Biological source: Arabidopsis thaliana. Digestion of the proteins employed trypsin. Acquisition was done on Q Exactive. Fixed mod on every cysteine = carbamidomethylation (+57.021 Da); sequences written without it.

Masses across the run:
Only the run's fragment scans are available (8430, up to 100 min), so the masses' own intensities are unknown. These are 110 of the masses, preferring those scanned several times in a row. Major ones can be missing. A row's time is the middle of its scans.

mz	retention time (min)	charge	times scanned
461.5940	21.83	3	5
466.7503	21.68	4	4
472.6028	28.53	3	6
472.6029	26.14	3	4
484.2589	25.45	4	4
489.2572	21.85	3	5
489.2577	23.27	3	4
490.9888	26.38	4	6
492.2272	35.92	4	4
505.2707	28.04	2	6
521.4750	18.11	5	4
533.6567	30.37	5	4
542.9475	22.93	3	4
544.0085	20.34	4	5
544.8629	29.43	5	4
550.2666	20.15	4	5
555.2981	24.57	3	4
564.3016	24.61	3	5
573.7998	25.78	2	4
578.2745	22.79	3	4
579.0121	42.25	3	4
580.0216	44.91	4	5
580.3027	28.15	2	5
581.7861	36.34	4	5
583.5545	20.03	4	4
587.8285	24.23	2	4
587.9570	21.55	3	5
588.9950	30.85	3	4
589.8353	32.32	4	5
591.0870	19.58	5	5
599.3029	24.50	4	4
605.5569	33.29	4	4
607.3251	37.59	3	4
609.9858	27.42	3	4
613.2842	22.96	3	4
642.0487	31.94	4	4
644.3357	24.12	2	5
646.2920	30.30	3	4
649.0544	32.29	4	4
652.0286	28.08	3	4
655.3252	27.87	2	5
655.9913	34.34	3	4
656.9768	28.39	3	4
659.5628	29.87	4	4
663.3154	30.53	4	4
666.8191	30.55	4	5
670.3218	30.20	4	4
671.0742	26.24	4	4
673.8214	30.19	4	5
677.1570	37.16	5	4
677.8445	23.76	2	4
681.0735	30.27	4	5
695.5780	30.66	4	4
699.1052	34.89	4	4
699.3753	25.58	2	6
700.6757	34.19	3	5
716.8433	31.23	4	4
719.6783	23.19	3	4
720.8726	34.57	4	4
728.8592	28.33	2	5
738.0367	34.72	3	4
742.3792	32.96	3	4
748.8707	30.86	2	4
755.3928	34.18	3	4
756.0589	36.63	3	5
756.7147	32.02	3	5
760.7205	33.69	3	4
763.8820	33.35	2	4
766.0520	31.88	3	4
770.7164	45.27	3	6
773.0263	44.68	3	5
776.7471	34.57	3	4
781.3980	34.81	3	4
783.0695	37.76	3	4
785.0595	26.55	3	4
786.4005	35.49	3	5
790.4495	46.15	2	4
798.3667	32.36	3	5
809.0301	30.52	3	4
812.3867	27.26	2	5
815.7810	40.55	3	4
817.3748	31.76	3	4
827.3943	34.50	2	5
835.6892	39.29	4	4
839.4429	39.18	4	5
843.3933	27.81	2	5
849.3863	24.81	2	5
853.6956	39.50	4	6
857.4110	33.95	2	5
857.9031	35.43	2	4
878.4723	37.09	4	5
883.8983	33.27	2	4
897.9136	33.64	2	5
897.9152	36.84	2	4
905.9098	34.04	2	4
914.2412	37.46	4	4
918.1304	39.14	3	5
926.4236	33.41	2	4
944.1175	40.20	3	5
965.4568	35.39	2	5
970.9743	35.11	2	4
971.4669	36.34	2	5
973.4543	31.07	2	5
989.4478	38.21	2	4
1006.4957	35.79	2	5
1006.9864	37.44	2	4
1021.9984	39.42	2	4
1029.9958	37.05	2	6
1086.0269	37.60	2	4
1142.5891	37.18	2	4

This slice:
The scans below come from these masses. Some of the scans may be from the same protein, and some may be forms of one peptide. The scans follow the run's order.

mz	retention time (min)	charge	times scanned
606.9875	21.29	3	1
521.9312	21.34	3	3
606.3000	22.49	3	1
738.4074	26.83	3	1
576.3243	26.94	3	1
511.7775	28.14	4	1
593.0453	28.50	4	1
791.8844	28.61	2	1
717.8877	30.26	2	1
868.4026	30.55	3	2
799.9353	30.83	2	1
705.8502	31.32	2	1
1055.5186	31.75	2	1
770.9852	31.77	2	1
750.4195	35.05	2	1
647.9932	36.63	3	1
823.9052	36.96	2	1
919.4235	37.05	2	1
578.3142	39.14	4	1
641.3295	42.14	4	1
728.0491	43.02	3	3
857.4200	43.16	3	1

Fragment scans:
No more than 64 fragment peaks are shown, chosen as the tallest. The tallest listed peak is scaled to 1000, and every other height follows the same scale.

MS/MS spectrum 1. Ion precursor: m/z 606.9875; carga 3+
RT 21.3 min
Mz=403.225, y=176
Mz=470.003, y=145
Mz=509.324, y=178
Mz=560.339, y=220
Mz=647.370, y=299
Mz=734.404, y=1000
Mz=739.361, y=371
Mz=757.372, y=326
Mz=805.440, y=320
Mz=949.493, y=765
Candidates:
#1 EAGLKEEIGSASSGIDKK (0.90)
Matched peaks:
Mz=403.225, y=176, ion=y8++
Mz=470.003, y=145, ion=?
Mz=509.324, y=178, ion=?
Mz=560.339, y=220, ion=y5
Mz=647.370, y=299, ion=y6
Mz=734.404, y=1000, ion=y7
Mz=739.361, y=371, ion=b7-H2O
Mz=757.372, y=326, ion=b7
Mz=805.440, y=320, ion=y8
Mz=949.493, y=765, ion=y10

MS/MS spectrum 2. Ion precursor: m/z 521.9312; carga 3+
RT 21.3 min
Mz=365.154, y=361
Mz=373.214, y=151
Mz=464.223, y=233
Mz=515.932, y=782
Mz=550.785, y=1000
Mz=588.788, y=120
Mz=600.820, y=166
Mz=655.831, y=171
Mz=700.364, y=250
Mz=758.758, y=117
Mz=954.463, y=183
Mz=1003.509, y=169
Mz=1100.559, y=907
Candidates: unknown

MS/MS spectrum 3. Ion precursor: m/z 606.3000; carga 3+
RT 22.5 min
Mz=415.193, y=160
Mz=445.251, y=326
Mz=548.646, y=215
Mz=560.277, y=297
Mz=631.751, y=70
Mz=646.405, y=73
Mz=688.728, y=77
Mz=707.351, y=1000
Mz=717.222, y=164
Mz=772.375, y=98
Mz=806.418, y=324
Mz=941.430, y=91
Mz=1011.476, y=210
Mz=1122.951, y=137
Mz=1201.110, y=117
Candidates:
#1 CIVAHSSGQAVFDGNVR (0.90)
Matched peaks:
Mz=415.193, y=160, ion=?
Mz=445.251, y=326, ion=y4
Mz=548.646, y=215, ion=?
Mz=560.277, y=297, ion=y5
Mz=631.751, y=70, ion=?
Mz=646.405, y=73, ion=?
Mz=688.728, y=77, ion=?
Mz=707.351, y=1000, ion=y6
Mz=717.222, y=164, ion=?
Mz=772.375, y=98, ion=y15++
Mz=806.418, y=324, ion=y7
Mz=941.430, y=91, ion=?
Mz=1011.476, y=210, ion=b10
Mz=1122.951, y=137, ion=?
Mz=1201.110, y=117, ion=?

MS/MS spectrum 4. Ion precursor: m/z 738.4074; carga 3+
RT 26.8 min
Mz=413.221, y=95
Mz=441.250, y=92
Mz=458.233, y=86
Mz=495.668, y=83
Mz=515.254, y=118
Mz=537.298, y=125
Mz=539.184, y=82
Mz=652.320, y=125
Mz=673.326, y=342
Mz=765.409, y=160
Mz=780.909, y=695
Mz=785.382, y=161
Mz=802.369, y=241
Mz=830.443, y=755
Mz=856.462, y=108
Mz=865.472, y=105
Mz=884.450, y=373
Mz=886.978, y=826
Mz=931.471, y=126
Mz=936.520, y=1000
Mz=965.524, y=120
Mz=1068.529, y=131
Candidates:
#1 AGGGVVLVSSSIVRPVNSSQSGR (0.60)
Matched peaks:
Mz=413.221, y=95, ion=?
Mz=441.250, y=92, ion=b6
Mz=458.233, y=86, ion=?
Mz=495.668, y=83, ion=?
Mz=515.254, y=118, ion=?
Mz=537.298, y=125, ion=?
Mz=539.184, y=82, ion=?
Mz=652.320, y=125, ion=?
Mz=673.326, y=342, ion=?
Mz=765.409, y=160, ion=?
Mz=780.909, y=695, ion=y15++
Mz=785.382, y=161, ion=?
Mz=802.369, y=241, ion=?
Mz=830.443, y=755, ion=y16++
Mz=856.462, y=108, ion=?
Mz=865.472, y=105, ion=?
Mz=884.450, y=373, ion=?
Mz=886.978, y=826, ion=y17++
Mz=931.471, y=126, ion=y9
Mz=936.520, y=1000, ion=y18++
Mz=965.524, y=120, ion=?
Mz=1068.529, y=131, ion=?

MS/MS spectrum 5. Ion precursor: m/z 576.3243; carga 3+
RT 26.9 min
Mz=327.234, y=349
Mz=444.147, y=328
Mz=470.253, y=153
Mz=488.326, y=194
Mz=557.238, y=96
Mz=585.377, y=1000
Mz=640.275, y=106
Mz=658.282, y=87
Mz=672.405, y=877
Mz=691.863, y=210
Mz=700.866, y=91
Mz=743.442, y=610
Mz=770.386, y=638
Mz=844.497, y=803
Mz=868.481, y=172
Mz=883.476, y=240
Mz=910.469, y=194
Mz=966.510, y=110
Candidates:
#1 KVVPCGELTASPSLLR (0.90)
Matched peaks:
Mz=327.234, y=349, ion=b3
Mz=444.147, y=328, ion=?
Mz=470.253, y=153, ion=?
Mz=488.326, y=194, ion=y4
Mz=557.238, y=96, ion=internal PCGEL
Mz=585.377, y=1000, ion=y5
Mz=640.275, y=106, ion=?
Mz=658.282, y=87, ion=?
Mz=672.405, y=877, ion=y6
Mz=691.863, y=210, ion=y13-H2O++
Mz=700.866, y=91, ion=y13++
Mz=743.442, y=610, ion=y7
Mz=770.386, y=638, ion=b7
Mz=844.497, y=803, ion=y8
Mz=868.481, y=172, ion=?
Mz=883.476, y=240, ion=b8
Mz=910.469, y=194, ion=?
Mz=966.510, y=110, ion=b9-H2O

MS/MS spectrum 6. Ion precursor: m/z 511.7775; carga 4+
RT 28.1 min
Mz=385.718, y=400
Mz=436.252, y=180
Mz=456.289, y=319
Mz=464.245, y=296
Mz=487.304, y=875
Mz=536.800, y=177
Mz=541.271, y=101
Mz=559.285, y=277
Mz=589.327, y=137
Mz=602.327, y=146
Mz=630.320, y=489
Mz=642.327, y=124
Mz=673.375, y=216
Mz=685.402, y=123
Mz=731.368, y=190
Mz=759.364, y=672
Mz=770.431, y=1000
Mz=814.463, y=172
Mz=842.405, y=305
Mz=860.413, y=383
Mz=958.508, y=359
Candidates:
#1 IRDSSAETLLSTPWPSRK (0.90)
Matched peaks:
Mz=385.718, y=400, ion=y6++
Mz=436.252, y=180, ion=?
Mz=456.289, y=319, ion=?
Mz=464.245, y=296, ion=?
Mz=487.304, y=875, ion=y4
Mz=536.800, y=177, ion=?
Mz=541.271, y=101, ion=b5-H2O
Mz=559.285, y=277, ion=b5
Mz=589.327, y=137, ion=?
Mz=602.327, y=146, ion=a6
Mz=630.320, y=489, ion=b6
Mz=642.327, y=124, ion=?
Mz=673.375, y=216, ion=y5
Mz=685.402, y=123, ion=?
Mz=731.368, y=190, ion=a7
Mz=759.364, y=672, ion=b7
Mz=770.431, y=1000, ion=y6
Mz=814.463, y=172, ion=?
Mz=842.405, y=305, ion=b8-H2O
Mz=860.413, y=383, ion=b8
Mz=958.508, y=359, ion=y8

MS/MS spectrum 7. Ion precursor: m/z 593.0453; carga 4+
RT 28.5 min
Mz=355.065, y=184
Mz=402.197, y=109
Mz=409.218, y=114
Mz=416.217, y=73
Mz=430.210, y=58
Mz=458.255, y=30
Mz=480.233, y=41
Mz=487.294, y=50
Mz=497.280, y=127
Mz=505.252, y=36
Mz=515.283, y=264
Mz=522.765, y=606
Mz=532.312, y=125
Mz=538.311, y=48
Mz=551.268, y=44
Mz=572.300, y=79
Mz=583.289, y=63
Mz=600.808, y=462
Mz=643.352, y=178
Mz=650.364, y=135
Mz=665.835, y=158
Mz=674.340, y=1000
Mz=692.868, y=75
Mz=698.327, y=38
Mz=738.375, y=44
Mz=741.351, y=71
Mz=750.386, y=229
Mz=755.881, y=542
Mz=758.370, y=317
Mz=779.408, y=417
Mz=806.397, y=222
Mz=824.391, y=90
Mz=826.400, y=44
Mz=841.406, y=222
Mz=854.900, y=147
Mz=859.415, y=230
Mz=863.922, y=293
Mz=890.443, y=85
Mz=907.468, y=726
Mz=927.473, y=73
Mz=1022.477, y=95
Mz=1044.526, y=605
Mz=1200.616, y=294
Candidates:
#1 KADSLQDTYFGVHQEQLYAR (0.99)
Matched peaks:
Mz=355.065, y=184, ion=?
Mz=402.197, y=109, ion=b4
Mz=409.218, y=114, ion=y3
Mz=416.217, y=73, ion=?
Mz=430.210, y=58, ion=b8++
Mz=458.255, y=30, ion=?
Mz=480.233, y=41, ion=?
Mz=487.294, y=50, ion=?
Mz=497.280, y=127, ion=b5-H2O
Mz=505.252, y=36, ion=?
Mz=515.283, y=264, ion=b5
Mz=522.765, y=606, ion=y8++
Mz=532.312, y=125, ion=?
Mz=538.311, y=48, ion=?
Mz=551.268, y=44, ion=?
Mz=572.300, y=79, ion=y9++
Mz=583.289, y=63, ion=?
Mz=600.808, y=462, ion=y10++
Mz=643.352, y=178, ion=b6
Mz=650.364, y=135, ion=y5
Mz=665.835, y=158, ion=y11-NH3++
Mz=674.340, y=1000, ion=y11++
Mz=692.868, y=75, ion=?
Mz=698.327, y=38, ion=?
Mz=738.375, y=44, ion=?
Mz=741.351, y=71, ion=b7-NH3
Mz=750.386, y=229, ion=?
Mz=755.881, y=542, ion=y12++
Mz=758.370, y=317, ion=b7
Mz=779.408, y=417, ion=y6
Mz=806.397, y=222, ion=y13++
Mz=824.391, y=90, ion=?
Mz=826.400, y=44, ion=?
Mz=841.406, y=222, ion=b8-H2O
Mz=854.900, y=147, ion=y14-H2O++
Mz=859.415, y=230, ion=b8
Mz=863.922, y=293, ion=y14++
Mz=890.443, y=85, ion=y7-NH3
Mz=907.468, y=726, ion=y7
Mz=927.473, y=73, ion=?
Mz=1022.477, y=95, ion=b9
Mz=1044.526, y=605, ion=y8
Mz=1200.616, y=294, ion=y10

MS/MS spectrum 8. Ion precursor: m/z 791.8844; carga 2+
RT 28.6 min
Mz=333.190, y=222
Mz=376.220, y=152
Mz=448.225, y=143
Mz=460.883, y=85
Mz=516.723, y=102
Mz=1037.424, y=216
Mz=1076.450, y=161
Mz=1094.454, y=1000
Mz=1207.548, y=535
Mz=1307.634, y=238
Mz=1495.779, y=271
Candidates:
#1 LYVLGTNCVDN(+0.98)GTR (0.85)
Matched peaks:
Mz=333.190, y=222, ion=y3
Mz=376.220, y=152, ion=b3
Mz=448.225, y=143, ion=?
Mz=460.883, y=85, ion=?
Mz=516.723, y=102, ion=?
Mz=1037.424, y=216, ion=y9
Mz=1076.450, y=161, ion=y10-H2O
Mz=1094.454, y=1000, ion=y10
Mz=1207.548, y=535, ion=y11
Mz=1307.634, y=238, ion=?
Mz=1495.779, y=271, ion=?

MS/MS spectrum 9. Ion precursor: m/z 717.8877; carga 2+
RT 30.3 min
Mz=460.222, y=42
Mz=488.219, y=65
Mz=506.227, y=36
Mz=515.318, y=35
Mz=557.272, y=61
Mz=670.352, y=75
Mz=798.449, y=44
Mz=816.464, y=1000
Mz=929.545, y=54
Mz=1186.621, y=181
Candidates:
#1 TFGEAIPPQYAIK (0.60)
Matched peaks:
Mz=460.222, y=42, ion=internal PQYA
Mz=488.219, y=65, ion=b5-H2O
Mz=506.227, y=36, ion=b5
Mz=515.318, y=35, ion=?
Mz=557.272, y=61, ion=internal PPQYA
Mz=670.352, y=75, ion=internal PPQYAI
Mz=798.449, y=44, ion=?
Mz=816.464, y=1000, ion=y7
Mz=929.545, y=54, ion=y8
Mz=1186.621, y=181, ion=?

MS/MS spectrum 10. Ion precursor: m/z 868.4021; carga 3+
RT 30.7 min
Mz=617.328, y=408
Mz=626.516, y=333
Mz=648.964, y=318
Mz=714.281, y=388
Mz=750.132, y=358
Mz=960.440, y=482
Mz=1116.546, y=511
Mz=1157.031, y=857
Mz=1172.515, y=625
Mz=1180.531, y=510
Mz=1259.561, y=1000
Candidates:
#1 DSALRDGSSAGVDLSGGYYDAGDNIK (0.60)
Matched peaks:
Mz=617.328, y=408, ion=y6
Mz=626.516, y=333, ion=?
Mz=648.964, y=318, ion=?
Mz=714.281, y=388, ion=?
Mz=750.132, y=358, ion=?
Mz=960.440, y=482, ion=b10
Mz=1116.546, y=511, ion=b12
Mz=1157.031, y=857, ion=y23-NH3++
Mz=1172.515, y=625, ion=y11
Mz=1180.531, y=510, ion=?
Mz=1259.561, y=1000, ion=y12

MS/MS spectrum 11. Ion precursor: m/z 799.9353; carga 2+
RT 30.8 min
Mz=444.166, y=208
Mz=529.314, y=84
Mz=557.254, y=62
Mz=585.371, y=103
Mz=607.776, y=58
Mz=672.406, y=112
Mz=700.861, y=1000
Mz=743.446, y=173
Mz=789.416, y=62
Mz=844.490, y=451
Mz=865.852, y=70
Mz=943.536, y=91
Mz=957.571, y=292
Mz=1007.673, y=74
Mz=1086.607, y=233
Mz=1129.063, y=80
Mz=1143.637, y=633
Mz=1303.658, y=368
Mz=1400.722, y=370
Against scan 5, this peptide measures about 128.10 Da lighter. Shared peaks include that scan's y5, y6, y7, y8 and y13++.
Candidates:
#1 VVPCGELTASPSLLR (0.99)
Matched peaks:
Mz=444.166, y=208, ion=?
Mz=529.314, y=84, ion=?
Mz=557.254, y=62, ion=?
Mz=585.371, y=103, ion=y5
Mz=607.776, y=58, ion=?
Mz=672.406, y=112, ion=y6
Mz=700.861, y=1000, ion=y13++
Mz=743.446, y=173, ion=y7
Mz=789.416, y=62, ion=?
Mz=844.490, y=451, ion=y8
Mz=865.852, y=70, ion=?
Mz=943.536, y=91, ion=?
Mz=957.571, y=292, ion=y9
Mz=1007.673, y=74, ion=?
Mz=1086.607, y=233, ion=y10
Mz=1129.063, y=80, ion=?
Mz=1143.637, y=633, ion=y11
Mz=1303.658, y=368, ion=y12
Mz=1400.722, y=370, ion=y13

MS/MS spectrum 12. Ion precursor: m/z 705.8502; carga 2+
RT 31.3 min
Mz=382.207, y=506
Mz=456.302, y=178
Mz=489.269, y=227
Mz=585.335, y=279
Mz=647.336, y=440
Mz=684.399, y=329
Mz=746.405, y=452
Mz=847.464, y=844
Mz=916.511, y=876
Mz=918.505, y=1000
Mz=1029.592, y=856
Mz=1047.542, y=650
Candidates:
#1 EAYEAYVELAPR (0.90)
Matched peaks:
Mz=382.207, y=506, ion=?
Mz=456.302, y=178, ion=?
Mz=489.269, y=227, ion=?
Mz=585.335, y=279, ion=y5
Mz=647.336, y=440, ion=?
Mz=684.399, y=329, ion=y6
Mz=746.405, y=452, ion=?
Mz=847.464, y=844, ion=y7
Mz=916.511, y=876, ion=?
Mz=918.505, y=1000, ion=y8
Mz=1029.592, y=856, ion=?
Mz=1047.542, y=650, ion=y9

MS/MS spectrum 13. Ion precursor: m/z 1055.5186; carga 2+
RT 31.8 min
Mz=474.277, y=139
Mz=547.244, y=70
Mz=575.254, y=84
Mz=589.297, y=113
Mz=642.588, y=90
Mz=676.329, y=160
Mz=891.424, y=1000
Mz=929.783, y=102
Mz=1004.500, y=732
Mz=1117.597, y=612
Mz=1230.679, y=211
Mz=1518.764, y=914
Candidates:
#1 AAANTYCQLLLSQSDNNVK (0.90)
Matched peaks:
Mz=474.277, y=139, ion=?
Mz=547.244, y=70, ion=?
Mz=575.254, y=84, ion=b6-NH3
Mz=589.297, y=113, ion=y5
Mz=642.588, y=90, ion=?
Mz=676.329, y=160, ion=y6
Mz=891.424, y=1000, ion=y8
Mz=929.783, y=102, ion=?
Mz=1004.500, y=732, ion=y9
Mz=1117.597, y=612, ion=y10
Mz=1230.679, y=211, ion=y11
Mz=1518.764, y=914, ion=y13

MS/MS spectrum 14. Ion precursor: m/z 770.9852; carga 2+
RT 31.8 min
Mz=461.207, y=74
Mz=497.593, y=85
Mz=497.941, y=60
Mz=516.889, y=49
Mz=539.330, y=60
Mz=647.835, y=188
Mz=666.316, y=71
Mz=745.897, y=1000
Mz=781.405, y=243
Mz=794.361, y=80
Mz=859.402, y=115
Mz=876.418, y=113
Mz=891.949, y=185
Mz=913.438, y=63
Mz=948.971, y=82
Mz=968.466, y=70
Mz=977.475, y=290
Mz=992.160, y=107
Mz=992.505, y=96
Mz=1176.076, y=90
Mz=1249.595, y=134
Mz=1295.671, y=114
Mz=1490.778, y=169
Candidates: no reliable match

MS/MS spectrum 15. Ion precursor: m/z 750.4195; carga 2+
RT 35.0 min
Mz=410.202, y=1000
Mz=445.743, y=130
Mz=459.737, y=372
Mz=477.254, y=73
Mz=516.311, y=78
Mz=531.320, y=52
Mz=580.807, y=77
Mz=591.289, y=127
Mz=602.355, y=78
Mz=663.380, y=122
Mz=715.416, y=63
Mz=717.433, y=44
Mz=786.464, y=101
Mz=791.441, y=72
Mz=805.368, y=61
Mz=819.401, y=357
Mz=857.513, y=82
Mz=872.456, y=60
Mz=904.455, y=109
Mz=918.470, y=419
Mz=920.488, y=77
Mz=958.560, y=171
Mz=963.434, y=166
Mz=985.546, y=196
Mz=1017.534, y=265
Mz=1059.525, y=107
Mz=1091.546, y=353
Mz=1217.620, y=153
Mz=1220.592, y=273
Candidates: none found

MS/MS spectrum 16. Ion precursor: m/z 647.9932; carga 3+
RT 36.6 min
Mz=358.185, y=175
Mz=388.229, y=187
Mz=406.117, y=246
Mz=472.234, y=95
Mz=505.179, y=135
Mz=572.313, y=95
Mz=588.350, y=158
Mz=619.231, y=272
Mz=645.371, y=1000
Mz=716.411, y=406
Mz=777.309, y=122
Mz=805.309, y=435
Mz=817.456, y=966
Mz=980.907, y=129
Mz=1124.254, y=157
Candidates:
#1 AETVAYEDFVTAGSIAAAR (0.90)
Matched peaks:
Mz=358.185, y=175, ion=?
Mz=388.229, y=187, ion=y4
Mz=406.117, y=246, ion=?
Mz=472.234, y=95, ion=?
Mz=505.179, y=135, ion=?
Mz=572.313, y=95, ion=?
Mz=588.350, y=158, ion=y6
Mz=619.231, y=272, ion=?
Mz=645.371, y=1000, ion=y7
Mz=716.411, y=406, ion=y8
Mz=777.309, y=122, ion=?
Mz=805.309, y=435, ion=?
Mz=817.456, y=966, ion=y9
Mz=980.907, y=129, ion=?
Mz=1124.254, y=157, ion=?

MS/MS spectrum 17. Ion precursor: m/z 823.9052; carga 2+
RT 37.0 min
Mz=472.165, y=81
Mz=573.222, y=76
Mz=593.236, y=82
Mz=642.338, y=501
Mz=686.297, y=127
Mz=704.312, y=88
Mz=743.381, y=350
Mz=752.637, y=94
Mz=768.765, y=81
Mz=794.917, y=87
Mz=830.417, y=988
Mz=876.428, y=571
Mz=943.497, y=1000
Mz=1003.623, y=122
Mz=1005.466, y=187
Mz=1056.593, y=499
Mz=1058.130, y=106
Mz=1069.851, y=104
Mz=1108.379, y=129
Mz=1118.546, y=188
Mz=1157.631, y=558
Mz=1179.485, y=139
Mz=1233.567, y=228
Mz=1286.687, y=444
Candidates:
#1 DSSAETLLSTPWPSR (0.99)
Matched peaks:
Mz=472.165, y=81, ion=b5-H2O
Mz=573.222, y=76, ion=b6-H2O
Mz=593.236, y=82, ion=?
Mz=642.338, y=501, ion=y5
Mz=686.297, y=127, ion=b7-H2O
Mz=704.312, y=88, ion=b7
Mz=743.381, y=350, ion=y6
Mz=752.637, y=94, ion=?
Mz=768.765, y=81, ion=?
Mz=794.917, y=87, ion=?
Mz=830.417, y=988, ion=y7
Mz=876.428, y=571, ion=?
Mz=943.497, y=1000, ion=y8
Mz=1003.623, y=122, ion=?
Mz=1005.466, y=187, ion=b10
Mz=1056.593, y=499, ion=y9
Mz=1058.130, y=106, ion=?
Mz=1069.851, y=104, ion=?
Mz=1108.379, y=129, ion=?
Mz=1118.546, y=188, ion=?
Mz=1157.631, y=558, ion=y10
Mz=1179.485, y=139, ion=?
Mz=1233.567, y=228, ion=?
Mz=1286.687, y=444, ion=y11

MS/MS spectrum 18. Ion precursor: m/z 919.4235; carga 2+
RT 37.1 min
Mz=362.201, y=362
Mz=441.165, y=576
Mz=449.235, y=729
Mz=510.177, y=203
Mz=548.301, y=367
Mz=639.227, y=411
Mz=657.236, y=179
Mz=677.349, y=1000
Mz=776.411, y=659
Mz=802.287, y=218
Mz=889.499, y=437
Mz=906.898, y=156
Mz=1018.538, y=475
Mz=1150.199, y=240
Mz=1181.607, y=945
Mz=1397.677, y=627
Candidates:
#1 (-17.03)-QEAESEYELVEVSTGGK (0.99)
Matched peaks:
Mz=362.201, y=362, ion=y4
Mz=441.165, y=576, ion=b4
Mz=449.235, y=729, ion=y5
Mz=510.177, y=203, ion=b5-H2O
Mz=548.301, y=367, ion=y6
Mz=639.227, y=411, ion=b6-H2O
Mz=657.236, y=179, ion=b6
Mz=677.349, y=1000, ion=y7
Mz=776.411, y=659, ion=y8
Mz=802.287, y=218, ion=b7-H2O
Mz=889.499, y=437, ion=y9
Mz=906.898, y=156, ion=?
Mz=1018.538, y=475, ion=y10
Mz=1150.199, y=240, ion=?
Mz=1181.607, y=945, ion=y11
Mz=1397.677, y=627, ion=y13

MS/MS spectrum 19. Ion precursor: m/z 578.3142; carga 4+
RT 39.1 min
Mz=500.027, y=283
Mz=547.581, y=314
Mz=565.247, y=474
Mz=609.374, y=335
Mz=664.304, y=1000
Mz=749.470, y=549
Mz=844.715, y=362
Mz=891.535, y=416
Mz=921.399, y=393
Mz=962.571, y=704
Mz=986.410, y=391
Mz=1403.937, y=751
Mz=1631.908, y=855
Candidates:
#1 AHPGSDVAGETAAALAAASIVFRK (0.90)
Matched peaks:
Mz=500.027, y=283, ion=?
Mz=547.581, y=314, ion=?
Mz=565.247, y=474, ion=b6
Mz=609.374, y=335, ion=y12++
Mz=664.304, y=1000, ion=b7
Mz=749.470, y=549, ion=y6
Mz=844.715, y=362, ion=?
Mz=891.535, y=416, ion=y8
Mz=921.399, y=393, ion=b10
Mz=962.571, y=704, ion=y9
Mz=986.410, y=391, ion=?
Mz=1403.937, y=751, ion=?
Mz=1631.908, y=855, ion=?

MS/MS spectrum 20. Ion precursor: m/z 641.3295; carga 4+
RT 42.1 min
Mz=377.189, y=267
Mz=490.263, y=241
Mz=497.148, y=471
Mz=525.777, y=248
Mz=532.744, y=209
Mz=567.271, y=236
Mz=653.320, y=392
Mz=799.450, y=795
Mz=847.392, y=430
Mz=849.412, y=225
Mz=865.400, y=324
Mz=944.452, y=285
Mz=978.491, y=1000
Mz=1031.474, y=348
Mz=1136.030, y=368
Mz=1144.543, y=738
Candidates:
#1 LRYTDESLVAAAQLSYQYISDR (0.90)
Matched peaks:
Mz=377.189, y=267, ion=?
Mz=490.263, y=241, ion=y4
Mz=497.148, y=471, ion=?
Mz=525.777, y=248, ion=?
Mz=532.744, y=209, ion=?
Mz=567.271, y=236, ion=?
Mz=653.320, y=392, ion=y5
Mz=799.450, y=795, ion=?
Mz=847.392, y=430, ion=b7-H2O
Mz=849.412, y=225, ion=?
Mz=865.400, y=324, ion=b7
Mz=944.452, y=285, ion=y7
Mz=978.491, y=1000, ion=b8
Mz=1031.474, y=348, ion=y8
Mz=1136.030, y=368, ion=?
Mz=1144.543, y=738, ion=y9

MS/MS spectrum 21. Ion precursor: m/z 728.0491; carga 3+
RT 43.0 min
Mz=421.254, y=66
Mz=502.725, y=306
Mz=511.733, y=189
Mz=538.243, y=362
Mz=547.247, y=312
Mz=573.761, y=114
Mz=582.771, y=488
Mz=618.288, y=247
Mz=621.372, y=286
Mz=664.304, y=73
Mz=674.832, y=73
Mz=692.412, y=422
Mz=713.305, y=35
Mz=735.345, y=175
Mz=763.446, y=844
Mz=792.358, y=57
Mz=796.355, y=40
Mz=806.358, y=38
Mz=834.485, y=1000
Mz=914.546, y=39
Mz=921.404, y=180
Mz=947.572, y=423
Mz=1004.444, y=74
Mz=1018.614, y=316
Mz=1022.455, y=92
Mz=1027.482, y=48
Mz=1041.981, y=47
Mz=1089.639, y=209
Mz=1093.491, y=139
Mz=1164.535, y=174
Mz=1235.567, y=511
Relative to scan 19, the neutral mass is about 128.10 Da lighter. Recurring here: scan 19's b7 and b10. Shifted by that mass: scan 19's y6 to 621.372 (y5 here), y8 to 763.446 (y7 here), y9 to 834.485 (y8 here).
Candidates:
#1 AHPGSDVAGETAAALAAASIVFR (0.99)
Matched peaks:
Mz=421.254, y=66, ion=y3
Mz=502.725, y=306, ion=b11-H2O++
Mz=511.733, y=189, ion=b11++
Mz=538.243, y=362, ion=b12-H2O++
Mz=547.247, y=312, ion=b12++
Mz=573.761, y=114, ion=b13-H2O++
Mz=582.771, y=488, ion=b13++
Mz=618.288, y=247, ion=b14++
Mz=621.372, y=286, ion=y5
Mz=664.304, y=73, ion=b7
Mz=674.832, y=73, ion=b15++
Mz=692.412, y=422, ion=y6
Mz=713.305, y=35, ion=?
Mz=735.345, y=175, ion=b8
Mz=763.446, y=844, ion=y7
Mz=792.358, y=57, ion=b9
Mz=796.355, y=40, ion=?
Mz=806.358, y=38, ion=?
Mz=834.485, y=1000, ion=y8
Mz=914.546, y=39, ion=?
Mz=921.404, y=180, ion=b10
Mz=947.572, y=423, ion=y9
Mz=1004.444, y=74, ion=b11-H2O
Mz=1018.614, y=316, ion=y10
Mz=1022.455, y=92, ion=b11
Mz=1027.482, y=48, ion=?
Mz=1041.981, y=47, ion=?
Mz=1089.639, y=209, ion=y11
Mz=1093.491, y=139, ion=b12
Mz=1164.535, y=174, ion=b13
Mz=1235.567, y=511, ion=b14

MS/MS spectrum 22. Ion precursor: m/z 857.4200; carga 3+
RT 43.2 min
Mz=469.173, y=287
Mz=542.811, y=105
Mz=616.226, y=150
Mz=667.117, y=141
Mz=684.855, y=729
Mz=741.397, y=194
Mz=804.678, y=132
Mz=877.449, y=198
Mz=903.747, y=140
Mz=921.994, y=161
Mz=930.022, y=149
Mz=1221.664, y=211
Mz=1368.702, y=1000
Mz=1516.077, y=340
Candidates:
#1 (-17.03)-QNADGFICSILPGISHPQVQYSR (0.60)
Matched peaks:
Mz=469.173, y=287, ion=b5
Mz=542.811, y=105, ion=?
Mz=616.226, y=150, ion=b6
Mz=667.117, y=141, ion=?
Mz=684.855, y=729, ion=y12++
Mz=741.397, y=194, ion=y13++
Mz=804.678, y=132, ion=?
Mz=877.449, y=198, ion=y7
Mz=903.747, y=140, ion=?
Mz=921.994, y=161, ion=?
Mz=930.022, y=149, ion=?
Mz=1221.664, y=211, ion=?
Mz=1368.702, y=1000, ion=y12
Mz=1516.077, y=340, ion=?

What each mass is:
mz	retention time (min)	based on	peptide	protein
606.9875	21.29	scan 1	EAGLKEEIGSASSGIDKK	PGD1
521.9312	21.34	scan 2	unknown	-
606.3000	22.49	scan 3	CIVAHSSGQAVFDGNVR	ABCI7
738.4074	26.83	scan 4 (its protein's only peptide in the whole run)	AGGGVVLVSSSIVRPVNSSQSGR (uncertain)	HXXXD-type acyl-transferase family protein (A0A384L9F6), if the peptide is right (rests on one peptide)
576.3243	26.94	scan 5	KVVPCGELTASPSLLR	CEL1
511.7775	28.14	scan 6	IRDSSAETLLSTPWPSRK	ABCI7
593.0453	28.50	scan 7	KADSLQDTYFGVHQEQLYAR	HCAR
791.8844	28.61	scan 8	LYVLGTNCVDN(+0.98)GTR	HCAR
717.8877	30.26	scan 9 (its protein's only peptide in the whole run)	TFGEAIPPQYAIK (uncertain)	ALS, if the peptide is right (rests on one peptide)
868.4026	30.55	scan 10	DSALRDGSSAGVDLSGGYYDAGDNIK (uncertain)	CEL1, if the peptide is right
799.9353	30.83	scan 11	VVPCGELTASPSLLR	CEL1
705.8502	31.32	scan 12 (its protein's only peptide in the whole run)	EAYEAYVELAPR	UGT71C4 (rests on one peptide)
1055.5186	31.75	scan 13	AAANTYCQLLLSQSDNNVK	At4g31480 (or a close relative)
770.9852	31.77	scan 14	unknown	-
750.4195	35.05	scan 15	unknown	-
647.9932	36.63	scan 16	AETVAYEDFVTAGSIAAAR	ENGD-2
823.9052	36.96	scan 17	DSSAETLLSTPWPSR	ABCI7
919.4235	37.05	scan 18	(-17.03)-QEAESEYELVEVSTGGK	ABCI7
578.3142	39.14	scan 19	AHPGSDVAGETAAALAAASIVFRK	CEL1
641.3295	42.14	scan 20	LRYTDESLVAAAQLSYQYISDR	CLPC1
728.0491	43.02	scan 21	AHPGSDVAGETAAALAAASIVFR	CEL1
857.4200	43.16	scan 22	(-17.03)-QNADGFICSILPGISHPQVQYSR (uncertain)	CEL1, if the peptide is right

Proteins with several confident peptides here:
- Scans 3, 6, 17 and 18: 4 peptides of Protein ABCI7, chloroplastic (ABCI7, Q9LQK7). These scans cover residues 70-87, 291-307 and 359-375 of its 475 residues.
- Scans 5, 11, 19 and 21: 4 peptides of Endoglucanase 8 (CEL1, Q9CAC1). These scans cover residues 167-190 and 361-376 of its 492 residues. Scans 10 and 22 may belong here too.
- Scans 7 and 8: 2 peptides of 7-hydroxymethyl chlorophyll a reductase, chloroplastic (HCAR, Q8GS60). These scans cover residues 103-122 and 228-241 of its 462 residues.